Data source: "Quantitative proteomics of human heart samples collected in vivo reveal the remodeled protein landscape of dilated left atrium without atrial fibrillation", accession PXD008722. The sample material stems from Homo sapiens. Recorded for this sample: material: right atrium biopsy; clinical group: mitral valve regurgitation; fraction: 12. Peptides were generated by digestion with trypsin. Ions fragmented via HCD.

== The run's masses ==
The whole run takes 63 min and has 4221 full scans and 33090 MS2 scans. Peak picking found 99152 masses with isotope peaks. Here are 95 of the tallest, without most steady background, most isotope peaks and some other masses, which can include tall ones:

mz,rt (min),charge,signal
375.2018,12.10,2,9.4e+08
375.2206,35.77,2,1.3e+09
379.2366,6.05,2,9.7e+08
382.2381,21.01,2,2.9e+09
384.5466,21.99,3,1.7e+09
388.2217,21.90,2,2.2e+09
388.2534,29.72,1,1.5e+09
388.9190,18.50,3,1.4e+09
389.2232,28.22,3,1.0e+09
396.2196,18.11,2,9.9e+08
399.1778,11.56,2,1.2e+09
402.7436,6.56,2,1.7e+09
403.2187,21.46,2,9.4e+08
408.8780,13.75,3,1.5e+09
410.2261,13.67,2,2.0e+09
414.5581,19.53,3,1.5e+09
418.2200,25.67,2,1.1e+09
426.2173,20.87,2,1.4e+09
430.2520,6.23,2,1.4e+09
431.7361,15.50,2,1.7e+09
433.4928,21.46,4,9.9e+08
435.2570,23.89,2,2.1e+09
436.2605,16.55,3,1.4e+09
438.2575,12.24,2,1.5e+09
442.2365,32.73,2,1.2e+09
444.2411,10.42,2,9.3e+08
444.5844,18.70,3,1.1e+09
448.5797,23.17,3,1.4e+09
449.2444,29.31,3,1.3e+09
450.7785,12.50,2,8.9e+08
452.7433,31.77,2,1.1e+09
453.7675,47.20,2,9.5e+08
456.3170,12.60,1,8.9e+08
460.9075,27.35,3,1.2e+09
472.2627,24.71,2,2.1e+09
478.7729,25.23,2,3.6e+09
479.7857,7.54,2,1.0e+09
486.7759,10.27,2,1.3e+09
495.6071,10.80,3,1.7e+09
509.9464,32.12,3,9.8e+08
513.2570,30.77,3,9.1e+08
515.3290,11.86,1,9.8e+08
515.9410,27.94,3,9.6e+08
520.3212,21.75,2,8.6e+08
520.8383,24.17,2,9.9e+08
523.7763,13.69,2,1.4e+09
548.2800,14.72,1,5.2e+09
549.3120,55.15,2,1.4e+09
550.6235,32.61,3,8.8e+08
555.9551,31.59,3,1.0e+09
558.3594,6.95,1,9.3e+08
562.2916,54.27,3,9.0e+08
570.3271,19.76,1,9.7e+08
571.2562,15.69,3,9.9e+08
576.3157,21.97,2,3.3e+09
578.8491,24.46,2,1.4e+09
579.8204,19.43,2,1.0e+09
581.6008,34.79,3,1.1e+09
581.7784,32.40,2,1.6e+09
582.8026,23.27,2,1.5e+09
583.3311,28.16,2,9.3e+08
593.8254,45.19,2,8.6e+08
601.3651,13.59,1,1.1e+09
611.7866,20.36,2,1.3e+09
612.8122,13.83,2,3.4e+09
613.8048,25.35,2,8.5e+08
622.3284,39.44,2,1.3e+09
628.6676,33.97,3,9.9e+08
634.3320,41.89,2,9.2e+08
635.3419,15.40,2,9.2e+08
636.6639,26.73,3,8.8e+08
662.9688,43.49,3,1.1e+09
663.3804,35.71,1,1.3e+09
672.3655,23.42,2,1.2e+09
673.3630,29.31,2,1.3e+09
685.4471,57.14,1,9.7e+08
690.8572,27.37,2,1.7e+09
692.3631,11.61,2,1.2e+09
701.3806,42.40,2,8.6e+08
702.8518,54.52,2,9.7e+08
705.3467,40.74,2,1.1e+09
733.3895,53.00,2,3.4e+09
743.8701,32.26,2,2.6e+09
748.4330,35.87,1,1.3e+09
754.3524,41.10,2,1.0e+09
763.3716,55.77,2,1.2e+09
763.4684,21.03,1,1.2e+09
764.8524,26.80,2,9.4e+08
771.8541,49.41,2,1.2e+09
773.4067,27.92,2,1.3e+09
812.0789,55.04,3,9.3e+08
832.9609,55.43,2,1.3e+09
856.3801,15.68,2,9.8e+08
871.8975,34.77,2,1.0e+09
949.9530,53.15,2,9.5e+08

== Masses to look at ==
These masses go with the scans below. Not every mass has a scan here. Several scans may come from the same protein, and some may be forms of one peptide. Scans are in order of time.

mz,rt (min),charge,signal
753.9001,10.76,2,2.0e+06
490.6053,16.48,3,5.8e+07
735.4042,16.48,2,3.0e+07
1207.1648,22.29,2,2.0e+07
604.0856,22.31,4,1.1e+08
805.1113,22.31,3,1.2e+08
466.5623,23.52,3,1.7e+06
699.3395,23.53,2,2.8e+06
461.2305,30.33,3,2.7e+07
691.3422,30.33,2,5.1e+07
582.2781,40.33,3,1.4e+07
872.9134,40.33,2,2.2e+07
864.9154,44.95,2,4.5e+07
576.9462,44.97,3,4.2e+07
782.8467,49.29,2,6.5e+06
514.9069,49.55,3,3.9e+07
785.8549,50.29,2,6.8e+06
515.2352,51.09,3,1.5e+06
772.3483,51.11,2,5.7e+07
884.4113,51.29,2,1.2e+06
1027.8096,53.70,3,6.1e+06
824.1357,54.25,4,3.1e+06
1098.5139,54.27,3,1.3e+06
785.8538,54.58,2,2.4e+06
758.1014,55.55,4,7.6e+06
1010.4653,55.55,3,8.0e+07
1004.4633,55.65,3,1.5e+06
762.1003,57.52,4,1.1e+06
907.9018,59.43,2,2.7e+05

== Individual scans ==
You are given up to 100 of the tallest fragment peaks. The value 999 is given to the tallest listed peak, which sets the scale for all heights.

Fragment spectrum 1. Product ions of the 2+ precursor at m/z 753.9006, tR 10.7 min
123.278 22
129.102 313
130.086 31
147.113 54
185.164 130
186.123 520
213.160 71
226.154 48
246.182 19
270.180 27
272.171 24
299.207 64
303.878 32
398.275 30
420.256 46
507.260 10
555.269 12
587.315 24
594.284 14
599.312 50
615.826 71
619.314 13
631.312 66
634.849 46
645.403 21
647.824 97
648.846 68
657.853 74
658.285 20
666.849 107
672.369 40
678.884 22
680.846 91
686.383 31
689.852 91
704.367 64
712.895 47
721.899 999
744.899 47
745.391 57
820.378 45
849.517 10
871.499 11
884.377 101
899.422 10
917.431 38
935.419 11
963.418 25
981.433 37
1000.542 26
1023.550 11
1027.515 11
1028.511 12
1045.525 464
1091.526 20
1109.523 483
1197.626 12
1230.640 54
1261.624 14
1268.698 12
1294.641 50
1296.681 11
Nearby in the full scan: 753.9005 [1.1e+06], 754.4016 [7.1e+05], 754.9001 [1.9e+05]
Putative peptide: VLGKPKPEEM[+15.9949]NVK with a sodium ion in place of a proton (+21.982 Da); the site is not settled
Confidence in the match: 90%
From: Myosin light chain 4 (MYL4, P12829)
Peak assignments:
129.102 y1-H2O
130.086 y1-NH3
147.113 y1
185.164 a2
213.160 b2
246.182 y2
270.180 b3
299.207 int LGK
398.275 b4
507.260 y4
555.269 y9^2
587.315 y10-CH4SO^2
594.284 y5-CH4SO
615.826 y11-CH4SO^2
619.314 y10^2
631.312 b11^2
647.824 y11^2
658.285 y5
672.369 y12-CH4SO^2
680.846 b12^2
704.367 y12^2
721.899 precursor-CH4SO^2
744.899 precursor-H2O^2
745.391 precursor-NH3^2
820.378 y7-CH4SO
849.517 b8
884.377 y7
1000.542 b9
1045.525 y9-CH4SO
1091.526 y9-H2O
1109.523 y9
1197.626 b11-CH4SO
1230.640 y11-CH4SO
1261.624 b11
1294.641 y11

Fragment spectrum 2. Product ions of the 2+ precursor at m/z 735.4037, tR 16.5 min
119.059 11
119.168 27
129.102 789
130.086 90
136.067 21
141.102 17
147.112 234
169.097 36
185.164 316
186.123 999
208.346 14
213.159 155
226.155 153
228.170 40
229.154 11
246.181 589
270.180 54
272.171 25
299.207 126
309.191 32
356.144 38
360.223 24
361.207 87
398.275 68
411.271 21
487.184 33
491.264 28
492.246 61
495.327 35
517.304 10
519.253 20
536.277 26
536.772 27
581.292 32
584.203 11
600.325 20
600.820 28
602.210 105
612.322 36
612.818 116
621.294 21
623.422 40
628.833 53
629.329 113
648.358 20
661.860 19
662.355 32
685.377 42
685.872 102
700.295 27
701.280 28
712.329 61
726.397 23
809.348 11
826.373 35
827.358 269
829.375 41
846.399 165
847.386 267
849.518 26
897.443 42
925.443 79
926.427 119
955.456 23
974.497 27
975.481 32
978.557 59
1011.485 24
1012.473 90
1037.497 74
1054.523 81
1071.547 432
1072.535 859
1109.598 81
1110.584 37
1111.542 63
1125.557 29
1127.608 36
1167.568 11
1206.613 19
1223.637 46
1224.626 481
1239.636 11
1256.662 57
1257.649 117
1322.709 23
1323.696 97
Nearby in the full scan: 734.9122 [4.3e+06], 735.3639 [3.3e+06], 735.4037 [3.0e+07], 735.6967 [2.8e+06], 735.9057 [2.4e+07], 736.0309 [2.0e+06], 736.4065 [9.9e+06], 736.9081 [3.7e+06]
Against scan 1, this peptide measures about 36.99 Da lighter. Recurring here: scan 1's b2, b3, b4, b8, y1 and y2. Shifted by that mass, divided by the ion's charge: scan 1's b11 to 1224.626, b11^2 to 612.818, b12^2 to 662.355, y5 to 621.294, y7 to 847.386.
Putative peptide: VLGKPKPEEMN[+0.9840]VK
Confidence in the match: 99%
From: Myosin light chain 4 (MYL4, P12829)
Peak assignments:
129.102 y1-H2O
130.086 y1-NH3
147.112 y1
185.164 a2
186.123 int GK
213.159 b2
226.155 int KP
228.170 y2-H2O
229.154 y2-NH3
246.181 y2
270.180 b3
299.207 int LGK
356.144 int PEE
361.207 y3
398.275 b4
411.271 int GKPK
487.184 int PEEM
492.246 y4
495.327 b5
536.772 y9^2
581.292 int PKPEE
600.820 y10^2
602.210 int PEEMN[+0.9840]
612.818 b11^2
621.294 y5
623.422 b6
629.329 y11^2
662.355 b12^2
685.872 y12^2
701.280 int PEEMN[+0.9840]V
712.329 int PKPEEM
726.397 precursor-H2O^2
829.375 y7-H2O
847.386 y7
849.518 b8
975.481 y8
978.557 b9
1054.523 y9-H2O
1072.535 y9
1109.598 b10
1206.613 b11-H2O
1224.626 b11
1239.636 y11-H2O
1257.649 y11
1323.696 b12

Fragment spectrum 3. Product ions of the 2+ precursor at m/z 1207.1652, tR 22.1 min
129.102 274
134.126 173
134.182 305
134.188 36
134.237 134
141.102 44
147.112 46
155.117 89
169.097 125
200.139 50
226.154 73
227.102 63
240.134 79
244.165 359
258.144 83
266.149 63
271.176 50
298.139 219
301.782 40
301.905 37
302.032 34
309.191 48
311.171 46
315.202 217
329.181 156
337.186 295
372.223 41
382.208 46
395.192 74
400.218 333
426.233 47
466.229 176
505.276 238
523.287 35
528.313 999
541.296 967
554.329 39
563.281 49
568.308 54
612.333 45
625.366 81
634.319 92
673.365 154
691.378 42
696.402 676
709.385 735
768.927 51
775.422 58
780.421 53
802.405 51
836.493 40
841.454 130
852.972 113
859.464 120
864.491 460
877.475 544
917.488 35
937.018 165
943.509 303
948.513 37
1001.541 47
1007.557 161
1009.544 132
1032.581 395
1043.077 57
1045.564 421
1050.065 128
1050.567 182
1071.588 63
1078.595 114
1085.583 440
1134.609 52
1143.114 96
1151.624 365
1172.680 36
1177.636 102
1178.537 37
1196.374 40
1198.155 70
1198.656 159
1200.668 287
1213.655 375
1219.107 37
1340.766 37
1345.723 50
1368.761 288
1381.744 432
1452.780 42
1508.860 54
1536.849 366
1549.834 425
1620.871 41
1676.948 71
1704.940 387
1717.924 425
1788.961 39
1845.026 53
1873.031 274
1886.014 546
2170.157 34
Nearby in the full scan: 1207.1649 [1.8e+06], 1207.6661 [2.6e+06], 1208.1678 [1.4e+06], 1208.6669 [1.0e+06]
Putative peptide: KEAAKPAPAPAPAPAPAPAPAPEAPK
Confidence in the match: 99%
From: Myosin light chain 4 (MYL4, P12829)
Peak assignments:
129.102 y1-H2O
141.102 int PA-CO
147.112 y1
169.097 int PA
200.139 int AK
226.154 y2-H2O
227.102 int PE
240.134 b2-H2O
244.165 y2
258.144 b2
266.149 int PAP
271.176 int AAK
298.139 int APE
311.171 b3-H2O
315.202 y3
329.181 b3
337.186 int PAPA
372.223 a4
382.208 b4-H2O
395.192 int PAPE
400.218 b4
426.233 y4-H2O
466.229 int PAPEA
505.276 int PAPAPA
523.287 y5-H2O
528.313 b5
541.296 y5
563.281 int PAPAPE
612.333 y6
625.366 b6
691.378 y15^2
696.402 b7
709.385 y7
768.927 b17^2
775.422 y17^2
780.421 y8
836.493 a9
852.972 b19^2
859.464 y19^2
864.491 b9
877.475 y9
937.018 b21^2
943.509 y21^2
948.513 y10
1007.557 y22^2
1032.581 b11
1043.077 y23^2
1045.564 y11
1050.065 b23^2
1050.567 b23^2 isotope
1078.595 y24^2
1085.583 b24^2
1134.609 y25-NH3^2
1143.114 y25^2
1172.680 a13
1198.155 precursor-H2O^2
1198.656 precursor-NH3^2
1200.668 b13
1213.655 y13
1340.766 a15
1368.761 b15
1381.744 y15
1452.780 y16
1508.860 a17
1536.849 b17
1549.834 y17
1620.871 y18
1676.948 a19
1704.940 b19
1717.924 y19
1788.961 y20
1845.026 a21
1873.031 b21
1886.014 y21
2170.157 b24

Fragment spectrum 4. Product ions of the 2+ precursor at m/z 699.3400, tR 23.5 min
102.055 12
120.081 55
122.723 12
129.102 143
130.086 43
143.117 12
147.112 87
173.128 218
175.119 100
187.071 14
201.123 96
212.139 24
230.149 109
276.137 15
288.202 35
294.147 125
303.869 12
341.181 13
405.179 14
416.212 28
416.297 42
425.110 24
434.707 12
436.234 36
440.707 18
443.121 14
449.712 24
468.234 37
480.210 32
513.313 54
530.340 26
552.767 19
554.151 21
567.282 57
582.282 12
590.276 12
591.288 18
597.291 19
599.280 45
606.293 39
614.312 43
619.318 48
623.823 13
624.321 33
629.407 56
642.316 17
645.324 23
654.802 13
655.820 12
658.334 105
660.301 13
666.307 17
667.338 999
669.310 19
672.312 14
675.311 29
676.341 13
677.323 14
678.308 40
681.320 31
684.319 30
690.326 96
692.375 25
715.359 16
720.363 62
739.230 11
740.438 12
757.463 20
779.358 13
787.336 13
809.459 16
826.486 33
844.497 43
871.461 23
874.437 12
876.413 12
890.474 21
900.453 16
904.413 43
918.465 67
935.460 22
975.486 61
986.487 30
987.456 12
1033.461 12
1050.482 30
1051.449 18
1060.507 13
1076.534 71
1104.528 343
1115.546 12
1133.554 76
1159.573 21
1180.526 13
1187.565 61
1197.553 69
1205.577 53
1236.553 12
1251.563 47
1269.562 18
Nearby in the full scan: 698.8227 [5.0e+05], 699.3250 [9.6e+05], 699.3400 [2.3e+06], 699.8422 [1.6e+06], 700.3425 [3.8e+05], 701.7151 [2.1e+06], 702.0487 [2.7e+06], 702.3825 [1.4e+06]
Putative peptide: SLFDRTPTGEM[+15.9949]K
Confidence in the match: 99%
From: Myosin light chain 4 (MYL4, P12829)
Peak assignments:
102.055 immonium E
120.081 immonium F
129.102 y1-H2O
130.086 y1-NH3
147.112 y1
173.128 a2
201.123 b2
230.149 y2-CH4SO
276.137 y2-H2O
294.147 y2
405.179 y3-H2O
416.212 y4-CH4SO
436.234 y8-CH4SO^2
468.234 y8^2
480.210 y4
552.767 b10^2
567.282 y10-CH4SO^2
590.276 y10-H2O^2
599.280 y10^2
614.312 y6-CH4SO
619.318 b5
623.823 y11-CH4SO^2
655.820 y11^2
660.301 y6-H2O
667.338 precursor-CH4SO^2
678.308 y6
690.326 precursor-H2O^2
692.375 a6
715.359 y7-CH4SO
720.363 b6
779.358 y7
871.461 y8-CH4SO
890.474 a8
900.453 b8-H2O
918.465 b8
935.460 y8
975.486 b9
986.487 y9-CH4SO
1033.461 y9-NH3
1050.482 y9
1076.534 a10
1104.528 b10
1133.554 y10-CH4SO
1180.526 y10-NH3
1187.565 b11-CH4SO
1197.553 y10
1251.563 b11

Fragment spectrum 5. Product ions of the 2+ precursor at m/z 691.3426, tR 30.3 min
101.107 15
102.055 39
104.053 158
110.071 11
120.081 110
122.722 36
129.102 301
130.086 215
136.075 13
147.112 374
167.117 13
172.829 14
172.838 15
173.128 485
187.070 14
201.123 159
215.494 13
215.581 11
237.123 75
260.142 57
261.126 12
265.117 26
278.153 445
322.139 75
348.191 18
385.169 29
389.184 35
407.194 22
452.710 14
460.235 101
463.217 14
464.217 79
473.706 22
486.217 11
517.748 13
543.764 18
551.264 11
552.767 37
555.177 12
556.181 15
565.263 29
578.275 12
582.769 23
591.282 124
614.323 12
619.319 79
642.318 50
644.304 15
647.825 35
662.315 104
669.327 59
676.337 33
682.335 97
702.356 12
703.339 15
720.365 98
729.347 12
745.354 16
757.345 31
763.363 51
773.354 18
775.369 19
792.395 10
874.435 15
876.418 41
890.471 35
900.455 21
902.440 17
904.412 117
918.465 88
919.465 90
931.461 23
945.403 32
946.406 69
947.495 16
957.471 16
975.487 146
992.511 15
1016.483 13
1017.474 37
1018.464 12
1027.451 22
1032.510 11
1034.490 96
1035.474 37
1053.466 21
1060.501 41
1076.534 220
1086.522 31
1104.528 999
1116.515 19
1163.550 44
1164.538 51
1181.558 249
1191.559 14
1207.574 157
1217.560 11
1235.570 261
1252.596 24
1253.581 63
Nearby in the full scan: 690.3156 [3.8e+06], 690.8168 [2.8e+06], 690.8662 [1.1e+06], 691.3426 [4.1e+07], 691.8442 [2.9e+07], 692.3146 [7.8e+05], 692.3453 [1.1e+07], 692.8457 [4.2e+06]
Relative to scan 4, the neutral mass is about 15.99 Da lighter. The peaks in common include that scan's b2, b5, b6, b8, b9, b10, b10^2 and y1. Moved by the same mass: scan 4's b11 to 1235.570, y2 to 278.153, y4 to 464.217, y6 to 662.315, y7 to 763.363.
Putative peptide: SLFDRTPTGEMK
Confidence in the match: 99%
From: Myosin light chain 4 (MYL4, P12829)
Peak assignments:
101.107 immonium K
102.055 immonium E
104.053 immonium M
120.081 immonium F
129.102 y1-H2O
130.086 y1-NH3
147.112 y1
173.128 a2
187.070 int GE
201.123 b2
260.142 y2-H2O
261.126 y2-NH3
278.153 y2
348.191 b3
385.169 int PTGE
389.184 y3-H2O
407.194 y3
460.235 y8^2
463.217 b4
464.217 y4
517.748 y9^2
543.764 b10-H2O^2
552.767 b10^2
565.263 y5
582.769 y10-NH3^2
591.282 y10^2
619.319 b5
644.304 y6-H2O
647.825 y11^2
662.315 y6
682.335 precursor-H2O^2
702.356 b6-H2O
703.339 b6-NH3
720.365 b6
745.354 y7-H2O
763.363 y7
890.471 a8
900.455 b8-H2O
902.440 y8-NH3
918.465 b8
919.465 y8
947.495 a9
957.471 b9-H2O
975.487 b9
1016.483 y9-H2O
1034.490 y9
1076.534 a10
1086.522 b10-H2O
1104.528 b10
1163.550 y10-H2O
1164.538 y10-NH3
1181.558 y10
1207.574 a11
1217.560 b11-H2O
1235.570 b11

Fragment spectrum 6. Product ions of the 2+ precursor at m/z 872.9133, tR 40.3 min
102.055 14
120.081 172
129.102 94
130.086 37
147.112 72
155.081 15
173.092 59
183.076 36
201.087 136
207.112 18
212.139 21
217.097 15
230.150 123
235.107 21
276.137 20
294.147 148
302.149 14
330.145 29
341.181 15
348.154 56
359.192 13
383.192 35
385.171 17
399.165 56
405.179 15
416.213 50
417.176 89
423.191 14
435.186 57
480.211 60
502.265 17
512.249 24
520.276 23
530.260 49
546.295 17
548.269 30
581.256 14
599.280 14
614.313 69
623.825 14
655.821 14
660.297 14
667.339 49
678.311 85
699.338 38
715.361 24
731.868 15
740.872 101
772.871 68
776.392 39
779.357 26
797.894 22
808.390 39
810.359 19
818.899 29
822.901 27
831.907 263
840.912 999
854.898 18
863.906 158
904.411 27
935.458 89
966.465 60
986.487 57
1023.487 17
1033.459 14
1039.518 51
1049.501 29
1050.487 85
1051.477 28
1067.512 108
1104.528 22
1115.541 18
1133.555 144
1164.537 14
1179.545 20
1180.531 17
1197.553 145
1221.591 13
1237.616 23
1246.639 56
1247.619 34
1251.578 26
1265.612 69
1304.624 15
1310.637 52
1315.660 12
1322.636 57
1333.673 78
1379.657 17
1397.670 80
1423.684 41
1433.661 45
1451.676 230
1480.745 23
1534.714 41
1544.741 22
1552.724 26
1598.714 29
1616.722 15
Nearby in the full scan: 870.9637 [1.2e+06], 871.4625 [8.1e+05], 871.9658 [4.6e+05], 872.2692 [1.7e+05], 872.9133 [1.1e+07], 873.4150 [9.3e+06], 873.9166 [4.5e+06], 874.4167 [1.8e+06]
Relative to scan 4, the neutral mass is about 347.15 Da heavier. Recurring here: scan 4's y4, y6, y7, y8, y9, y10, y10^2 and y11^2. Shifted by that mass: that scan's b2 to 548.269 (b5 here), b5 to 966.465 (b8 here), b6 to 1067.512 (b9 here), b8 to 1265.612 (b11 here), b9 to 1322.636 (b12 here).
Putative peptide: EAFSLFDRTPTGEM[+15.9949]K
Confidence in the match: 99%
From: Myosin light chain 4 (MYL4, P12829)
Peak assignments:
102.055 a1
120.081 immonium F
129.102 y1-H2O
130.086 y1-NH3
147.112 y1
173.092 a2
183.076 b2-H2O
201.087 b2
207.112 int FS-CO
217.097 int FS-H2O
230.150 y2-CH4SO
235.107 int FS
276.137 y2-H2O
294.147 y2
330.145 b3-H2O
348.154 b3
359.192 y3-CH4SO
385.171 int PTGE
405.179 y3-H2O
416.213 y4-CH4SO
417.176 b4-H2O
423.191 y3
435.186 b4
480.211 y4
520.276 a5
530.260 b5-H2O
548.269 b5
581.256 y5
599.280 y10^2
614.313 y6-CH4SO
623.825 y11-CH4SO^2
655.821 y11^2
660.297 y6-H2O
667.339 y12-CH4SO^2
678.311 y6
699.338 y12^2
715.361 y7-CH4SO
740.872 y13-CH4SO^2
772.871 y13^2
776.392 y14-CH4SO^2
779.357 y7
808.390 y14^2
810.359 b7
840.912 precursor-CH4SO^2
863.906 precursor-H2O^2
935.458 y8
966.465 b8
986.487 y9-CH4SO
1033.459 y9-NH3
1039.518 a9
1049.501 b9-H2O
1050.487 y9
1067.512 b9
1133.555 y10-CH4SO
1179.545 y10-H2O
1180.531 y10-NH3
1197.553 y10
1237.616 a11
1246.639 y11-CH4SO
1265.612 b11
1304.624 b12-H2O
1310.637 y11
1322.636 b12
1333.673 y12-CH4SO
1379.657 y12-H2O
1397.670 y12
1423.684 a13
1433.661 b13-H2O
1451.676 b13
1480.745 y13-CH4SO
1534.714 b14-CH4SO
1544.741 y13
1598.714 b14

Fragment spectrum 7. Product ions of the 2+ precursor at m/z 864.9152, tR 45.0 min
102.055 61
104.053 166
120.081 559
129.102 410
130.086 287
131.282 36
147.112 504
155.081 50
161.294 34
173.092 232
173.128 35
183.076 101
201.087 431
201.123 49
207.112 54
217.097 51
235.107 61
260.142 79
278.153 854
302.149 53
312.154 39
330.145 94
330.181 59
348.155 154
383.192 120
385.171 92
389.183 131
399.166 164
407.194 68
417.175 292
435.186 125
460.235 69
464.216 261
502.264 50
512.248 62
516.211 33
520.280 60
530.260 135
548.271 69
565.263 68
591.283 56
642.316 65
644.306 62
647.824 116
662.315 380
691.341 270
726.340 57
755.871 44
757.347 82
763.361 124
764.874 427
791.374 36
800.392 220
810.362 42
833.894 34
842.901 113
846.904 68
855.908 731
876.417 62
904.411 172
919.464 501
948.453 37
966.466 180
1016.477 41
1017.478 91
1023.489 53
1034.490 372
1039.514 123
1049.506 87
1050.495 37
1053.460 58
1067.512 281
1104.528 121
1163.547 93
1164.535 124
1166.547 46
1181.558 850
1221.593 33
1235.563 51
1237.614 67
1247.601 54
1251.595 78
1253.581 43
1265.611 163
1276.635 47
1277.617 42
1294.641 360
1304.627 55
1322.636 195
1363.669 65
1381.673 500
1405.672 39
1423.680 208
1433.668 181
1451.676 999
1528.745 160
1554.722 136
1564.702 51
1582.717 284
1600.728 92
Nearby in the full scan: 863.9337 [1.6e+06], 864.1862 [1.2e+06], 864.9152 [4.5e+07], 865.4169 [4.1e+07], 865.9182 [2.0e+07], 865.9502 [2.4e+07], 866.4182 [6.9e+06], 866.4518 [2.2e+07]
Against scan 6, the neutral mass is about 16.00 Da lighter. Shared peaks include scan 6's b5, b7, b8, b9, b11, b12, b13 and y1. Shifted by that mass: scan 6's b14 to 1582.717, y2 to 278.153, y3 to 407.194, y4 to 464.216, y5 to 565.263.
Putative peptide: EAFSLFDRTPTGEMK
Confidence in the match: 99%
From: Myosin light chain 4 (MYL4, P12829)
Peak assignments:
102.055 a1
104.053 immonium M
120.081 immonium F
129.102 y1-H2O
130.086 y1-NH3
147.112 y1
173.092 a2
173.128 int SL-CO
183.076 b2-H2O
201.087 b2
201.123 int SL
207.112 int FS-CO
217.097 int FS-H2O
235.107 int FS
260.142 y2-H2O
278.153 y2
330.145 b3-H2O
348.155 b3
385.171 int PTGE
389.183 y3-H2O
407.194 y3
417.175 b4-H2O
435.186 b4
460.235 y8^2
464.216 y4
516.211 int PTGEM
530.260 b5-H2O
548.271 b5
565.263 y5
591.283 y10^2
644.306 y6-H2O
647.824 y11^2
662.315 y6
691.341 y12^2
726.340 b13^2
755.871 y13-H2O^2
763.361 y7
764.874 y13^2
800.392 y14^2
810.362 b7
855.908 precursor-H2O^2
919.464 y8
948.453 b8-H2O
966.466 b8
1016.477 y9-H2O
1034.490 y9
1039.514 a9
1049.506 b9-H2O
1050.495 b9-NH3
1067.512 b9
1163.547 y10-H2O
1164.535 y10-NH3
1181.558 y10
1237.614 a11
1247.601 b11-H2O
1265.611 b11
1276.635 y11-H2O
1277.617 y11-NH3
1294.641 y11
1304.627 b12-H2O
1322.636 b12
1363.669 y12-H2O
1381.673 y12
1423.680 a13
1433.668 b13-H2O
1451.676 b13
1528.745 y13
1554.722 a14
1564.702 b14-H2O
1582.717 b14

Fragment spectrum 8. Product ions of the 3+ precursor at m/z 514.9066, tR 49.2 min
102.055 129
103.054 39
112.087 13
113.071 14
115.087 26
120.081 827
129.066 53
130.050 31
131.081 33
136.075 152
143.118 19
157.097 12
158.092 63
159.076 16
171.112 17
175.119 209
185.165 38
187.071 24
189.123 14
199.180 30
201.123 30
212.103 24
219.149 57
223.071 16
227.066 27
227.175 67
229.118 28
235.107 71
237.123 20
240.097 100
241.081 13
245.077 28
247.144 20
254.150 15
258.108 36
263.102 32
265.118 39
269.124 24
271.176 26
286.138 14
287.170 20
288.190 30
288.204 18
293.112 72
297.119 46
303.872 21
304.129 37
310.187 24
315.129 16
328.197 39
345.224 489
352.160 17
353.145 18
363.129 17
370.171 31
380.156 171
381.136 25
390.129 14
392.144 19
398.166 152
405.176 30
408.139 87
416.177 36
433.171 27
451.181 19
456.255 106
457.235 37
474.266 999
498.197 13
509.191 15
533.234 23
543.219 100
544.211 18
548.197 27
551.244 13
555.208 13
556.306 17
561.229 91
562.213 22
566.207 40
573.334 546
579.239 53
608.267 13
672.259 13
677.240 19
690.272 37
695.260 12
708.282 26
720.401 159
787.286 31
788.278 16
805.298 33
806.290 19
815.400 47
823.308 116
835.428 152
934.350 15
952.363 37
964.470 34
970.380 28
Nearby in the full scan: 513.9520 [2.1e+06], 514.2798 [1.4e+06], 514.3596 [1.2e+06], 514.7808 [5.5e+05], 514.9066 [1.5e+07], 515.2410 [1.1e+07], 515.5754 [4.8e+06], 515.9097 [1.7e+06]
Putative peptide: EQGTYEDFVEGLR
Confidence in the match: 99%
From: Myosin light chain 4 (MYL4, P12829)
Peak assignments:
102.055 a1
112.087 immonium R-NH3
120.081 immonium F
131.081 int GT-CO
136.075 immonium Y
143.118 int GL-CO
158.092 y1-NH3
159.076 int GT
171.112 int GL
175.119 y1
187.071 int EG
201.123 int VE-CO
219.149 int FV-CO
227.066 int ED-H2O
229.118 int VE
235.107 int DF-CO
237.123 int TY-CO
240.097 b2-H2O
241.081 b2-NH3
245.077 int ED
247.144 int FV
258.108 b2
263.102 int DF
265.118 int TY
271.176 y2-NH3
286.138 int VEG
287.170 y5^2
288.204 y2
293.112 int YE
297.119 b3-H2O
315.129 b3
328.197 y3-NH3
345.224 y3
390.129 int YED-H2O
392.144 int EDF
398.166 b4-H2O
408.139 int YED
416.177 b4
451.181 int GTYE
456.255 y4-H2O
457.235 y4-NH3
474.266 y4
551.244 a5
555.208 int YEDF
556.306 y5-NH3
561.229 b5-H2O
562.213 b5-NH3
573.334 y5
579.239 b5
690.272 b6-H2O
708.282 b6
720.401 y6
805.298 b7-H2O
823.308 b7
835.428 y7
952.363 b8-H2O
964.470 y8
970.380 b8

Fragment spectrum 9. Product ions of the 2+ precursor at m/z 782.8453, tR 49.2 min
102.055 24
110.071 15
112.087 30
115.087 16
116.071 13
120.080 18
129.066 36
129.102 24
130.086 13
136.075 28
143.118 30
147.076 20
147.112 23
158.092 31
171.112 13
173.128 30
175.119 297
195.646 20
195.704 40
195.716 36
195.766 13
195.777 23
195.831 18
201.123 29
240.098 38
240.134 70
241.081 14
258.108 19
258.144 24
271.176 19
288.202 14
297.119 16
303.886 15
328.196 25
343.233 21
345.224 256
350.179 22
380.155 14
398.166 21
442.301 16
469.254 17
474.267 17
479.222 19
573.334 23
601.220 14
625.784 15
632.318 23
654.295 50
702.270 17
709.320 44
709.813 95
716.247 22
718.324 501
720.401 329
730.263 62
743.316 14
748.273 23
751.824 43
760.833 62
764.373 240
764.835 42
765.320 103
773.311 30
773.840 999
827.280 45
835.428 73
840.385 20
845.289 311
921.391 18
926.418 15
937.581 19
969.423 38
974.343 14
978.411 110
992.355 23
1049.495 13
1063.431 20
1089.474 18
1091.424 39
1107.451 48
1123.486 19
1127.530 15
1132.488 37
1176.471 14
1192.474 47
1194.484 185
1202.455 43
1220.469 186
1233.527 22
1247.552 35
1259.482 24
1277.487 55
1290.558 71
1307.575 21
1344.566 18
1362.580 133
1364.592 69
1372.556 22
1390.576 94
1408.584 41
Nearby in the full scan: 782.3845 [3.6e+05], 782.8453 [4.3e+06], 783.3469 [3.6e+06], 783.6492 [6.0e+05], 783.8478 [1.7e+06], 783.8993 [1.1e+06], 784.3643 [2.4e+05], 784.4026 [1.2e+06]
Putative peptide: unknown

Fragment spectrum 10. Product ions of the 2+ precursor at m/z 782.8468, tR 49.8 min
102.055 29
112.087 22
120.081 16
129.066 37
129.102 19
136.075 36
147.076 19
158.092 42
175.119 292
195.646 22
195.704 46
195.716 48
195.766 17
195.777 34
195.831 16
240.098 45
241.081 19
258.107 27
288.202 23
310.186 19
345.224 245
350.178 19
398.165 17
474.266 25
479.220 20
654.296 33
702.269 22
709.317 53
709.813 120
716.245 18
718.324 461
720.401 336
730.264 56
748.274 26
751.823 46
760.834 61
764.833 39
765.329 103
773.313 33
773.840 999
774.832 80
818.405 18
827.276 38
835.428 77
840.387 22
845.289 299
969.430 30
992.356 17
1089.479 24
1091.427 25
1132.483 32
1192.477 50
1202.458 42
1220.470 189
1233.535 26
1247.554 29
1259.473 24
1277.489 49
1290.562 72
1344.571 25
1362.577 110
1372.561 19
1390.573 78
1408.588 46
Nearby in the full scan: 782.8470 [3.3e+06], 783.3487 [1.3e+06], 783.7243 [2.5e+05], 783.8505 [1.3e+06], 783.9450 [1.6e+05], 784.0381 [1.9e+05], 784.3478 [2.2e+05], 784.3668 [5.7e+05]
Putative peptide: no peptide assigned

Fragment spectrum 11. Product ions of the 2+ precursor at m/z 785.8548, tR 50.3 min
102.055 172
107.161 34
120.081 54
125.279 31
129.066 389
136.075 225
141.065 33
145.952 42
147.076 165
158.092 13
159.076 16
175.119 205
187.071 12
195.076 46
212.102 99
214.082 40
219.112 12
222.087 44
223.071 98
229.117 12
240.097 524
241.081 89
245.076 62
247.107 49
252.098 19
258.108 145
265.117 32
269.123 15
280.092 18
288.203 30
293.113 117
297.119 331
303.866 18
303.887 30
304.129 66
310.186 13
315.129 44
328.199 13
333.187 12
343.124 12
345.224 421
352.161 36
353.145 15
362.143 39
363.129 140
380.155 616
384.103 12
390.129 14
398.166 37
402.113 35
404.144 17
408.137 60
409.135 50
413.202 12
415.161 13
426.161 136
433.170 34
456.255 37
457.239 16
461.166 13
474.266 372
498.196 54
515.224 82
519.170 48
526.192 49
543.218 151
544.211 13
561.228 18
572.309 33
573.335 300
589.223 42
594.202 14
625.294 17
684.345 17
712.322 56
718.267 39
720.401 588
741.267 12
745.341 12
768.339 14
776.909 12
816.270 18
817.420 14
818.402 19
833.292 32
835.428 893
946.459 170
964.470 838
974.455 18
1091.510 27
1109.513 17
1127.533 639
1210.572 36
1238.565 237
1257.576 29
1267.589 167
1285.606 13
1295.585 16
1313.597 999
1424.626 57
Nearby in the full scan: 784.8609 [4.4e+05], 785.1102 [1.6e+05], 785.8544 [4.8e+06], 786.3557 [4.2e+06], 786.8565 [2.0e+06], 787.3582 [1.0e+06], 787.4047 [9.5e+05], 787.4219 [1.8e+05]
Against scan 8, the neutral mass is about 28.00 Da heavier. Recurring here: scan 8's y1, y2, y3, y4, y5, y6, y7 and y8.
Putative peptide: EQGT[+27.9949]YEDFVEGLR
Confidence in the match: 90%
From: Myosin light chain 4 (MYL4, P12829)
Peak assignments:
102.055 a1
120.081 immonium F
136.075 immonium Y
158.092 y1-NH3
159.076 int GT[+27.9949]-CO
175.119 y1
187.071 int GT[+27.9949]
229.117 int VE
240.097 b2-H2O
241.081 b2-NH3
245.076 int ED
258.108 b2
265.117 int T[+27.9949]Y-CO
288.203 y2
293.113 int T[+27.9949]Y
297.119 b3-H2O
315.129 b3
328.199 y3-NH3
345.224 y3
390.129 int YED-H2O
408.137 int YED
426.161 b4-H2O
456.255 y4-H2O
457.239 y4-NH3
474.266 y4
573.335 y5
589.223 b5-H2O
712.322 y12-H2O^2
718.267 b6-H2O
720.401 y6
817.420 y7-H2O
818.402 y7-NH3
833.292 b7-H2O
835.428 y7
946.459 y8-H2O
964.470 y8
1127.533 y9
1238.565 y10-H2O
1295.585 y11-H2O
1313.597 y11
1424.626 y12-NH3

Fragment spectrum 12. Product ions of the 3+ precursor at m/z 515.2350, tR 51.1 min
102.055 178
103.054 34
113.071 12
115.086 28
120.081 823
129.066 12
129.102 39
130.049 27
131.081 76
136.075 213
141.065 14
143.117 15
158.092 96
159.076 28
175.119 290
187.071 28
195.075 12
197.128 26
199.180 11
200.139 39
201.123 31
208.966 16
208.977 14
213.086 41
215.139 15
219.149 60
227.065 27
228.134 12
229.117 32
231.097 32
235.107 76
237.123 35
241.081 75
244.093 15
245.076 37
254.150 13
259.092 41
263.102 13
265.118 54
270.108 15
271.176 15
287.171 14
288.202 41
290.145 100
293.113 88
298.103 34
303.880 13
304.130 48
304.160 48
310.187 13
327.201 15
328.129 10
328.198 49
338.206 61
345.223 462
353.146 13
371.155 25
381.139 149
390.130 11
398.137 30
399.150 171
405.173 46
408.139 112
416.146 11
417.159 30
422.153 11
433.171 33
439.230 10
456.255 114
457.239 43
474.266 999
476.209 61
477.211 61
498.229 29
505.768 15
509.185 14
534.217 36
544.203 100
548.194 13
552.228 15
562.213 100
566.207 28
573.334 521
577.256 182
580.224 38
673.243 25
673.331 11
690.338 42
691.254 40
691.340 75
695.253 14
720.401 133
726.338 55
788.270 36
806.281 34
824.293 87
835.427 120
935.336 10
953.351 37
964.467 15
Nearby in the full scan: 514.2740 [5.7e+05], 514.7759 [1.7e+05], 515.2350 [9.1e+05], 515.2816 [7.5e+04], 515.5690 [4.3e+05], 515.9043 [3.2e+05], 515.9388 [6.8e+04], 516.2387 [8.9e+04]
Compared with scan 8, this peptide measures about 0.99 Da heavier. The peaks in common include scan 8's y2, y3, y4, y5, y5^2, y6, y7 and y8. Moved by the same mass: scan 8's b2 to 259.092, b4 to 417.159, b5 to 580.224, b7 to 824.293.
Putative peptide: EQ[+0.9840]GTYEDFVEGLR
Confidence in the match: 98%
From: Myosin light chain 4 (MYL4, P12829)
Peak assignments:
102.055 a1
120.081 immonium F
131.081 int GT-CO
136.075 immonium Y
141.065 int GT-H2O
158.092 y1-NH3
159.076 int GT
175.119 y1
187.071 int Q[+0.9840]G
201.123 int VE-CO
227.065 int ED-H2O
229.117 int VE
231.097 a2
235.107 int DF-CO
237.123 int TY-CO
241.081 b2-H2O
245.076 int ED
259.092 b2
263.102 int DF
265.118 int TY
271.176 y2-NH3
287.171 y5^2
288.202 y2
293.113 int YE
298.103 b3-H2O
328.198 y3-NH3
345.223 y3
390.130 int YED-H2O
399.150 b4-H2O
408.139 int YED
417.159 b4
456.255 y4-H2O
457.239 y4-NH3
474.266 y4
509.185 int TYED
552.228 a5
562.213 b5-H2O
573.334 y5
580.224 b5
691.254 b6-H2O
720.401 y6
806.281 b7-H2O
824.293 b7
835.427 y7
953.351 b8-H2O
964.467 y8

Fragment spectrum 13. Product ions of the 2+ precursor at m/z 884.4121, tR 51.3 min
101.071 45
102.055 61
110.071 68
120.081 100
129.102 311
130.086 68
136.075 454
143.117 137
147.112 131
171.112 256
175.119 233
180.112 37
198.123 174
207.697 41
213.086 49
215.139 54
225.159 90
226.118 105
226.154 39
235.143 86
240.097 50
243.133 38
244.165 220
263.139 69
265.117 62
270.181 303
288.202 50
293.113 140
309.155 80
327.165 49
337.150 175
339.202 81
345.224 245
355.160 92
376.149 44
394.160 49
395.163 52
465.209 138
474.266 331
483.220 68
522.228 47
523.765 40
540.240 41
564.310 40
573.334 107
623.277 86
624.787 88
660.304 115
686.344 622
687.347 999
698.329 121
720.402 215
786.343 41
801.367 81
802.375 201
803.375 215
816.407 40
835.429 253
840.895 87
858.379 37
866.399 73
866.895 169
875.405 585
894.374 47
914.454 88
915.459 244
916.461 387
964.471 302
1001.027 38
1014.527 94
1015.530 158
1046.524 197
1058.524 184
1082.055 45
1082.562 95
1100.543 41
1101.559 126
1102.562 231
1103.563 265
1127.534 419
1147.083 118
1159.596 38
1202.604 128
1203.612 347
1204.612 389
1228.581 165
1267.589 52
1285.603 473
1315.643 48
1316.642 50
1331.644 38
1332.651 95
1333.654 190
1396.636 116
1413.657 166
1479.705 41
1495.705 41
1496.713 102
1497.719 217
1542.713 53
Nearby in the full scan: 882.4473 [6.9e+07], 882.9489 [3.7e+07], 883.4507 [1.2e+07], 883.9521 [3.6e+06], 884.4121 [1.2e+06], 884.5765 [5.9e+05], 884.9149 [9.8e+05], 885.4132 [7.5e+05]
Relative to scan 8, the neutral mass is about 225.11 Da heavier. The peaks in common include scan 8's y1, y2, y3, y4, y5, y6, y7 and y8. Moved by the same mass: that scan's b2 to 483.220 (b4 here), b3 to 540.240 (b5 here).
Putative peptide: N[-17.0265]KEQGTYEDFVEGLR
Confidence in the match: 50%
Alternative assignments: something unlisted, 50%
From: Myosin light chain 4 (MYL4, P12829), if the peptide is right
Peak assignments:
101.071 immonium Q
102.055 immonium E
120.081 immonium F
136.075 immonium Y
175.119 y1
198.123 a2
226.118 b2
288.202 y2
327.165 a3
337.150 b3-H2O
345.224 y3
355.160 b3
376.149 int TYE-H2O
394.160 int TYE
465.209 b4-H2O
474.266 y4
483.220 b4
522.228 b5-H2O
540.240 b5
573.334 y5
623.277 b6-H2O
698.329 y12-H2O^2
720.402 y6
786.343 b7-H2O
835.429 y7
875.405 precursor-H2O^2
964.471 y8
1127.534 y9
1228.581 y10
1267.589 y11-H2O
1285.603 y11
1396.636 y12-NH3
1413.657 y12
1542.713 y13

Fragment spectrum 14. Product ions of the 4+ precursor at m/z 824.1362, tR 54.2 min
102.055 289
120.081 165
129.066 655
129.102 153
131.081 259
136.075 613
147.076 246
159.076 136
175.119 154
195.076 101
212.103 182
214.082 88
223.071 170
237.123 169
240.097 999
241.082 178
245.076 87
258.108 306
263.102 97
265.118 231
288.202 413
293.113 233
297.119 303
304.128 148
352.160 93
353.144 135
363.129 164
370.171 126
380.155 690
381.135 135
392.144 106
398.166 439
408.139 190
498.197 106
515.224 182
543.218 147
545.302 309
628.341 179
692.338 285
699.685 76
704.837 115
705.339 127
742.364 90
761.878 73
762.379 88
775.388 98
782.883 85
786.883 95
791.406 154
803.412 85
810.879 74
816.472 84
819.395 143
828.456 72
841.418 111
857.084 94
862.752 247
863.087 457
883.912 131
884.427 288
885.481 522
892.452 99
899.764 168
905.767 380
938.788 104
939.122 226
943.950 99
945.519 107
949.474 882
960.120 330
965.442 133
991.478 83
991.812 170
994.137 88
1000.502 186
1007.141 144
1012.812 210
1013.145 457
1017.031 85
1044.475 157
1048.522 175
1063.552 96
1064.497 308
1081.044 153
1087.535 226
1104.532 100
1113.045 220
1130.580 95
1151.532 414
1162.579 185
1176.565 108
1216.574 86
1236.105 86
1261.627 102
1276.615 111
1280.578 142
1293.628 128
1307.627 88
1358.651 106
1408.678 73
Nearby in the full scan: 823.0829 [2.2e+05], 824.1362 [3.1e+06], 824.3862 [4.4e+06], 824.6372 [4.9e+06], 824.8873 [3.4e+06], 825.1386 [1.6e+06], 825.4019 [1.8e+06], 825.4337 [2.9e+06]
Against scan 8, this peptide measures about 1750.82 Da heavier. Recurring here: scan 8's b2, y1 and y2. Moved by the same mass, divided by the ion's charge: that scan's y5^2 to 1162.579 (y21^2 here).
Putative peptide: EQGTYEDFVEGLRVFDKESN[+0.9840]GTVM[+15.9949]GAELR
Confidence in the match: 99%
From: Myosin light chain 4 (MYL4, P12829)
Peak assignments:
102.055 a1
120.081 immonium F
129.066 int GA
131.081 int GT-CO
136.075 immonium Y
159.076 int GT
175.119 y1
237.123 int TY-CO
240.097 b2-H2O
241.082 b2-NH3
245.076 int ED
258.108 b2
263.102 int DF
265.118 int TY
288.202 y2
293.113 int YE
297.119 b3-H2O
392.144 int EDF
398.166 b4-H2O
408.139 int YED
545.302 y5
628.341 y6-CH4SO
692.338 y6
704.837 y13^2
705.339 y13^2 isotope
742.364 y20^3
775.388 y21^3
791.406 y7
828.456 y8-CH4SO
862.752 y23^3
863.087 y23^3 isotope
885.481 y9-CH4SO
892.452 y8
905.767 y24^3
949.474 y9
960.120 y25^3
1000.502 y10-CH4SO
1012.812 y27^3
1013.145 y27^3 isotope
1048.522 y19^2
1064.497 y10
1081.044 y20-CH4SO^2
1087.535 y11-CH4SO
1104.532 y20-NH3^2
1113.045 y20^2
1130.580 y21-CH4SO^2
1151.532 y11
1162.579 y21^2
1216.574 y12-CH4SO
1236.105 y22^2
1261.627 y23-CH4SO^2
1280.578 y12
1293.628 y23^2
1408.678 y13

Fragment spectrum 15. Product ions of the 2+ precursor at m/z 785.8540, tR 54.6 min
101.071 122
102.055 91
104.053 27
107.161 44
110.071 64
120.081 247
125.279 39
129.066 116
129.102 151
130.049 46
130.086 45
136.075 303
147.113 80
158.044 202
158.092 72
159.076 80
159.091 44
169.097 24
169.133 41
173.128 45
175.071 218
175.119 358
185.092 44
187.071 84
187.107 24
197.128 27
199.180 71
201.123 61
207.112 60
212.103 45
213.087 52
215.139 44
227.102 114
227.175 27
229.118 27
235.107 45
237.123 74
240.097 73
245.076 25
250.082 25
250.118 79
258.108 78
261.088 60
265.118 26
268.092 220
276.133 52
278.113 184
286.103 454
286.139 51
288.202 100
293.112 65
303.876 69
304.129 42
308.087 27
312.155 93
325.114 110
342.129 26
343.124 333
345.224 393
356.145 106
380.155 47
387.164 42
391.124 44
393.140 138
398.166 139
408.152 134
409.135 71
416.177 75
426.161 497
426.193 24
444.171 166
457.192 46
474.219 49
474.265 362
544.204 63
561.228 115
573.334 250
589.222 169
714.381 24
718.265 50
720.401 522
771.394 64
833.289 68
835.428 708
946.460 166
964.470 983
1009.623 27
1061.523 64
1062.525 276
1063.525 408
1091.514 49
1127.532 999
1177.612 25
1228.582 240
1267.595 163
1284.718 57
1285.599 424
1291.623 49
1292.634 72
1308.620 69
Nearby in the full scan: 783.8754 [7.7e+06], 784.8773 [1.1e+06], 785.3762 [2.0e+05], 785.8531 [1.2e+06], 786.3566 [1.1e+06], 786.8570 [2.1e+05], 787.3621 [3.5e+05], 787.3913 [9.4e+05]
The same precursor as scan 11, but 4 min later. A modification may sit on another residue here, which would move the fragments between the two sites. The peaks in common include that scan's y2, y3, y4, y5, y6, y7, y8 and y9.
Putative peptide: [+27.9949]-EQGTYEDFVEGLR
Confidence in the match: 90%
From: Myosin light chain 4 (MYL4, P12829)
Peak assignments:
101.071 immonium Q
102.055 immonium E
120.081 immonium F
130.049 a1
136.075 immonium Y
158.044 b1
158.092 y1-NH3
159.076 int GT
175.119 y1
187.071 int EG
201.123 int VE-CO
229.118 int VE
237.123 int TY-CO
245.076 int ED
258.108 a2
265.118 int TY
268.092 b2-H2O
286.103 b2
286.139 int VEG
288.202 y2
293.112 int YE
325.114 b3-H2O
343.124 b3
345.224 y3
416.177 a4
426.161 b4-H2O
444.171 b4
474.265 y4
573.334 y5
589.222 b5-H2O
718.265 b6-H2O
720.401 y6
833.289 b7-H2O
835.428 y7
946.460 y8-H2O
964.470 y8
1127.532 y9
1228.582 y10
1267.595 y11-H2O
1285.599 y11

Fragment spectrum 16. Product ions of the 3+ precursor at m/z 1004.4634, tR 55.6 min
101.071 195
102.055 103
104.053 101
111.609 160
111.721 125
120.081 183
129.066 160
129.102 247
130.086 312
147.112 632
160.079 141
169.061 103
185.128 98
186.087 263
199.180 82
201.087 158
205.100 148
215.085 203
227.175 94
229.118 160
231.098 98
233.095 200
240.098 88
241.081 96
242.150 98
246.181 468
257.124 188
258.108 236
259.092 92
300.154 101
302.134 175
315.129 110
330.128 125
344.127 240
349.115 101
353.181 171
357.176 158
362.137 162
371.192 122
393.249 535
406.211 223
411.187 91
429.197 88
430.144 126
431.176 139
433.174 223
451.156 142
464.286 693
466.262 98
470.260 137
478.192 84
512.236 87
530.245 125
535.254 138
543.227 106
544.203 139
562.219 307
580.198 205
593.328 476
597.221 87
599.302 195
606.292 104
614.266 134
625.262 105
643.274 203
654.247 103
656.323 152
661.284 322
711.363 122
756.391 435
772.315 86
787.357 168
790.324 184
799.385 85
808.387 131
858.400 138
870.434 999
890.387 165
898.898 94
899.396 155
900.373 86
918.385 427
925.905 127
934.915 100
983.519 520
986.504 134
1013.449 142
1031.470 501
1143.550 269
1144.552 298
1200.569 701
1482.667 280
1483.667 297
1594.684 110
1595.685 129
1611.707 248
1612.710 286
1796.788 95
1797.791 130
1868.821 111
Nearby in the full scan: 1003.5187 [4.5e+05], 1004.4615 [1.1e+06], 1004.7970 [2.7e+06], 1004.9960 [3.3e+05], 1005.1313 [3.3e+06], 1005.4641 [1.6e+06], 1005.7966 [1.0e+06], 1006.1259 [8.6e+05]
Putative peptide: MTEAEVEQLLAGQED[-18.0106]ANGC[+57.0215]INYEAFVK
Confidence in the match: 85%
Alternative assignments: something unlisted, 15%
From: Myosin light chain 4 (MYL4, P12829)
Peak assignments:
101.071 immonium Q
102.055 immonium E
104.053 immonium M
120.081 immonium F
129.066 int AG
129.102 y1-H2O
130.086 y1-NH3
147.112 y1
169.061 int D[-18.0106]A
185.128 int LA
186.087 int GQ
199.180 int LL-CO
201.087 int EA
205.100 a2
215.085 b2-H2O
227.175 int LL
229.118 int EV
231.098 int TE
233.095 b2
240.098 int EQ-H2O
242.150 int QL
246.181 y2
257.124 int AGQ
258.108 int EQ
300.154 int AEV
302.134 int TEA
315.129 int GQE
330.128 int EAE
344.127 b3-H2O
353.181 int EQL-H2O
357.176 int VEQ
362.137 b3
371.192 int EQL
393.249 y3
429.197 int EAEV
431.176 int TEAE
433.174 b4
464.286 y4
470.260 int VEQL
478.192 int NYEA
544.203 b5-H2O
562.219 b5
593.328 y5
643.274 b6-H2O
661.284 b6
756.391 y6
772.315 b7-H2O
790.324 b7
870.434 y7
890.387 y16-NH3^2
898.898 y16^2
899.396 y16^2 isotope
900.373 b8-H2O
918.385 b8
925.905 y17-NH3^2
983.519 y8
1031.470 b9
1143.550 y9
1144.552 b10
1200.569 y10
1482.667 y13
1483.667 y13 isotope
1594.684 y14-NH3
1595.685 y14-NH3 isotope
1611.707 y14
1612.710 y14 isotope
1796.788 y16
1797.791 y16 isotope
1868.821 b18

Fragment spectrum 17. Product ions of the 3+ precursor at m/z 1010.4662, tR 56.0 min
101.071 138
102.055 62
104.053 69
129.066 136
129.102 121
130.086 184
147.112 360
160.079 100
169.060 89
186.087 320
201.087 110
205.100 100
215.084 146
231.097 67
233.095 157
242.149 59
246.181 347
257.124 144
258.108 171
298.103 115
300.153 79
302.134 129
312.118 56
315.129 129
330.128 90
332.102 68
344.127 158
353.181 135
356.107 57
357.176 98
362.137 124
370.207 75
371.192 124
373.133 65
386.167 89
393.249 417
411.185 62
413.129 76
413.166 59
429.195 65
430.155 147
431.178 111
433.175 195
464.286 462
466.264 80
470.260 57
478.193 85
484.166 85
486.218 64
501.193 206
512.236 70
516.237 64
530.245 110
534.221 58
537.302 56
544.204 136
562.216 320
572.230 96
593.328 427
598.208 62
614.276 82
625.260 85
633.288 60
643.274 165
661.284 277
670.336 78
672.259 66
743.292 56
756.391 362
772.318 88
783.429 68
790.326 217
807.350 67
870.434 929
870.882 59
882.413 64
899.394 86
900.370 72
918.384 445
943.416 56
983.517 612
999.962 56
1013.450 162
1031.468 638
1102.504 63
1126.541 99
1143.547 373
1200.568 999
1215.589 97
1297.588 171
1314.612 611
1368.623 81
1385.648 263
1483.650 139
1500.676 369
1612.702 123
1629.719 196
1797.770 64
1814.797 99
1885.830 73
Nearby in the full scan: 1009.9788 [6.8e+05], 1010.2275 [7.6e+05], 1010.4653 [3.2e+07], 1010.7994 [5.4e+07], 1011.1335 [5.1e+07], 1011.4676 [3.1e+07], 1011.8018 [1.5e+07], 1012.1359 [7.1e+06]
Compared with scan 16, this peptide measures about 18.01 Da heavier. Shared peaks include scan 16's y3, y4, y5, y6, y7, y8, y9 and y10. Moved by the same mass: that scan's y13 to 1500.676, y14 to 1629.719, y16 to 1814.797.
Putative peptide: MTEAEVEQLLAGQEDANGC[+57.0215]INYEAFVK
Confidence in the match: 99%
From: Myosin light chain 4 (MYL4, P12829)
Peak assignments:
101.071 immonium Q
102.055 immonium E
104.053 immonium M
129.066 int AG
129.102 y1-H2O
130.086 y1-NH3
147.112 y1
186.087 int GQ
201.087 int EA
205.100 a2
215.084 b2-H2O
231.097 int TE
233.095 b2
242.149 int QL
246.181 y2
257.124 int AGQ
258.108 int EQ
300.153 int AEV
302.134 int TEA
312.118 int EAE-H2O
315.129 int GQE
330.128 int EAE
332.102 int NGC[+57.0215]
344.127 b3-H2O
353.181 int EQL-H2O
357.176 int VEQ
362.137 b3
370.207 int LAGQ
371.192 int EQL
373.133 int QED
386.167 int AGQE
393.249 y3
429.195 int EAEV
430.155 int GQED
431.178 int TEAE
433.175 b4
464.286 y4
470.260 int VEQL
478.193 int NYEA
486.218 int EVEQ
534.221 a5
544.204 b5-H2O
562.216 b5
593.328 y5
633.288 a6
643.274 b6-H2O
661.284 b6
756.391 y6
772.318 b7-H2O
790.326 b7
870.434 y7
870.882 y15-NH3^2
899.394 y16-NH3^2
900.370 b8-H2O
918.384 b8
943.416 y17^2
983.517 y8
999.962 y18^2
1013.450 b9-H2O
1031.468 b9
1126.541 b10-H2O
1143.547 y9
1200.568 y10
1215.589 b11
1297.588 y11-NH3
1314.612 y11
1368.623 y12-NH3
1385.648 y12
1483.650 y13-NH3
1500.676 y13
1612.702 y14-NH3
1629.719 y14
1797.770 y16-NH3
1814.797 y16
1885.830 y17

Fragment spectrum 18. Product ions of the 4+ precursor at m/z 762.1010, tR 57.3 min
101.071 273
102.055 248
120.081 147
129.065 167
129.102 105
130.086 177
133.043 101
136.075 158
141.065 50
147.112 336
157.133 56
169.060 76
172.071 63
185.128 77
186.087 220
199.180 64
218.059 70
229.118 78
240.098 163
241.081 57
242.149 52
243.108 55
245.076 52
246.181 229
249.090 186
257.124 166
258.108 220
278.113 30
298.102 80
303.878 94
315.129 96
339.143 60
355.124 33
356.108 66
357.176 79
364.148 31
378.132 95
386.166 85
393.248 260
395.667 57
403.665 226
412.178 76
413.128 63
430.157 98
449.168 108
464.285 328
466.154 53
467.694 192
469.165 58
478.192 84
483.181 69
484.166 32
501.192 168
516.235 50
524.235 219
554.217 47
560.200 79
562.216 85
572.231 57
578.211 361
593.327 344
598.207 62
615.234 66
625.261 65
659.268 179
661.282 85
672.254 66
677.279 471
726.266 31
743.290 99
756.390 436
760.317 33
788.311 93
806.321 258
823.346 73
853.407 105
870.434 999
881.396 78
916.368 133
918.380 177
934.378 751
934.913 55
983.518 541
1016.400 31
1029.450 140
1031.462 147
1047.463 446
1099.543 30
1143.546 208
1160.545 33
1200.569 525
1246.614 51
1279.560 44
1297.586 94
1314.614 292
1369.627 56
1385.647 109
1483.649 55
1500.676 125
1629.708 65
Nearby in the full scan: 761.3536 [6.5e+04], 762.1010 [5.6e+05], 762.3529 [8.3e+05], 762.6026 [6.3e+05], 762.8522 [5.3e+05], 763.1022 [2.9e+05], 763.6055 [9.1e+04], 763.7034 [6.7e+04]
Compared with scan 17, the neutral mass is about 16.00 Da heavier. Recurring here: scan 17's y7, y8, y9, y10, y11, y12, y13 and y14. Moved by the same mass: scan 17's b2 to 249.090, b3 to 378.132, b4 to 449.168, b5 to 578.211, b6 to 677.279.
Putative peptide: M[+15.9949]TEAEVEQLLAGQEDANGC[+57.0215]INYEAFVK
Confidence in the match: 99%
From: Myosin light chain 4 (MYL4, P12829)
Peak assignments:
101.071 immonium Q
102.055 immonium E
120.081 immonium F
129.065 int AG
129.102 y1-H2O
130.086 y1-NH3
133.043 immonium C(cam)
136.075 immonium Y
147.112 y1
157.133 int LA-CO
172.071 int NG
185.128 int LA
186.087 int GQ
218.059 int GC[+57.0215]
229.118 int EV
240.098 int EQ-H2O
242.149 int QL
243.108 int ANG
245.076 int ED
246.181 y2
249.090 b2
257.124 int AGQ
258.108 int EQ
278.113 int NY
315.129 int GQE
357.176 int VEQ
364.148 int YEA
378.132 b3
386.166 int AGQE
393.248 y3
430.157 int GQED
449.168 b4
464.285 y4
478.192 int NYEA
560.200 b5-H2O
578.211 b5
593.327 y5
659.268 b6-H2O
677.279 b6
756.390 y6
788.311 b7-H2O
806.321 b7
853.407 y7-NH3
870.434 y7
916.368 b8-H2O
934.378 b8
934.913 y17-NH3^2
983.518 y8
1029.450 b9-H2O
1047.463 b9
1143.546 y9
1160.545 b10
1200.569 y10
1297.586 y11-NH3
1314.614 y11
1385.647 y12
1483.649 y13-NH3
1500.676 y13
1629.708 y14

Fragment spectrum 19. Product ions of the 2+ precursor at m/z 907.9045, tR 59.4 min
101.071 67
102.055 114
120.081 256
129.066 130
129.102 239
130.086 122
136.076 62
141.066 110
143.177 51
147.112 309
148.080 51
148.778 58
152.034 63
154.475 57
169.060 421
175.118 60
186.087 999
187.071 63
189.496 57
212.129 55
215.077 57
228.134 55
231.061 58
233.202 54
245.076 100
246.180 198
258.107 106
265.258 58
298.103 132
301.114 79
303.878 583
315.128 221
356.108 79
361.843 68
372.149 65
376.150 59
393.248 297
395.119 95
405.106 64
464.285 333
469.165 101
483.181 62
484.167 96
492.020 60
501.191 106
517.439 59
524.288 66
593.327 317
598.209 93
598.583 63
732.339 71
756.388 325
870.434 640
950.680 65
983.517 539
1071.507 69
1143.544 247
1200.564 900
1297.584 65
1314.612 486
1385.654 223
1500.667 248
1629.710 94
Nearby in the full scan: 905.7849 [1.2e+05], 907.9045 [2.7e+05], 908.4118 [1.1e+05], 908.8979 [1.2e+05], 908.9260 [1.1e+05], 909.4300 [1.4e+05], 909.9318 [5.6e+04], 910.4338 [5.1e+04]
Against scan 17, the neutral mass is about 1214.58 Da lighter. Shared peaks include scan 17's y7, y8, y9, y10, y11, y12, y13 and y14.
Putative peptide: GQEDANGC[+57.0215]INYEAFVK
Confidence in the match: 99%
From: Myosin light chain 4 (MYL4, P12829)
Peak assignments:
101.071 immonium Q
102.055 immonium E
120.081 immonium F
129.102 y1-H2O
130.086 y1-NH3
136.076 immonium Y
147.112 y1
169.060 b2-NH3
186.087 b2
187.071 int DA
228.134 int IN
245.076 int ED
246.180 y2
258.107 int QE
298.103 b3-NH3
301.114 int DAN
315.128 b3
393.248 y3
464.285 y4
483.181 b5-H2O
484.167 b5-NH3
501.191 b5
593.327 y5
598.209 b6-NH3
756.388 y6
870.434 y7
983.517 y8
1143.544 y9
1200.564 y10
1297.584 y11-NH3
1314.612 y11
1385.654 y12
1500.667 y13
1629.710 y14

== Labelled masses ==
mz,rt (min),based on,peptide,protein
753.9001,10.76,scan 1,"VLGKPKPEEM[+15.9949]NVK, carrying a sodium ion in place of a proton (+21.982 Da) at an undetermined site",MYL4
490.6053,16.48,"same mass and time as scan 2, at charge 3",VLGKPKPEEMN[+0.9840]VK,MYL4
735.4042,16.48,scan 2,VLGKPKPEEMN[+0.9840]VK,MYL4
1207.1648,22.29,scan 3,KEAAKPAPAPAPAPAPAPAPAPEAPK,MYL4
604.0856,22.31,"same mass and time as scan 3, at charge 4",KEAAKPAPAPAPAPAPAPAPAPEAPK,MYL4
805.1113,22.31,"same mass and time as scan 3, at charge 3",KEAAKPAPAPAPAPAPAPAPAPEAPK,MYL4
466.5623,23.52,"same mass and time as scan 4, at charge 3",SLFDRTPTGEM[+15.9949]K,MYL4
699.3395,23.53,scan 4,SLFDRTPTGEM[+15.9949]K,MYL4
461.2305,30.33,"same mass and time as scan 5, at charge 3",SLFDRTPTGEMK,MYL4
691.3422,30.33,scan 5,SLFDRTPTGEMK,MYL4
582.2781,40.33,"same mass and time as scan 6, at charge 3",EAFSLFDRTPTGEM[+15.9949]K,MYL4
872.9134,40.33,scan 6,EAFSLFDRTPTGEM[+15.9949]K,MYL4
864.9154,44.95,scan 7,EAFSLFDRTPTGEMK,MYL4
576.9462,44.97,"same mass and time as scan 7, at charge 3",EAFSLFDRTPTGEMK,MYL4
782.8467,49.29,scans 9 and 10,unassigned,-
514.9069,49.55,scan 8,EQGTYEDFVEGLR,MYL4
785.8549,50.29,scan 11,EQGT[+27.9949]YEDFVEGLR,MYL4
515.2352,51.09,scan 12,EQ[+0.9840]GTYEDFVEGLR,MYL4
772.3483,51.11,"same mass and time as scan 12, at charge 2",EQ[+0.9840]GTYEDFVEGLR,MYL4
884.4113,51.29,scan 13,N[-17.0265]KEQGTYEDFVEGLR (uncertain),"MYL4, if the peptide is right"
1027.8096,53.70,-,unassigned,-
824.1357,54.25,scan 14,EQGTYEDFVEGLRVFDKESN[+0.9840]GTVM[+15.9949]GAELR,MYL4
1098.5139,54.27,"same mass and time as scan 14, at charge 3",EQGTYEDFVEGLRVFDKESN[+0.9840]GTVM[+15.9949]GAELR,MYL4
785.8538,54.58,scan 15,[+27.9949]-EQGTYEDFVEGLR,MYL4
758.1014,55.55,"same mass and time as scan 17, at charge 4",MTEAEVEQLLAGQEDANGC[+57.0215]INYEAFVK,MYL4
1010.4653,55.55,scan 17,MTEAEVEQLLAGQEDANGC[+57.0215]INYEAFVK,MYL4
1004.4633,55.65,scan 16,MTEAEVEQLLAGQED[-18.0106]ANGC[+57.0215]INYEAFVK,MYL4
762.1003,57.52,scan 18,M[+15.9949]TEAEVEQLLAGQEDANGC[+57.0215]INYEAFVK,MYL4
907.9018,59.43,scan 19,GQEDANGC[+57.0215]INYEAFVK,MYL4

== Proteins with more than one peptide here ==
- Scans 1, 2, 3, 4, 5, 6, 7, 8, 11, 12, 14, 15, 16, 17, 18 and 19: 8 peptides of Myosin light chain 4 (MYL4, P12829). These scans cover residues 10-35, 58-72, 97-109, 128-156 and 166-192 of its 197 residues. Scan 13 may belong here too.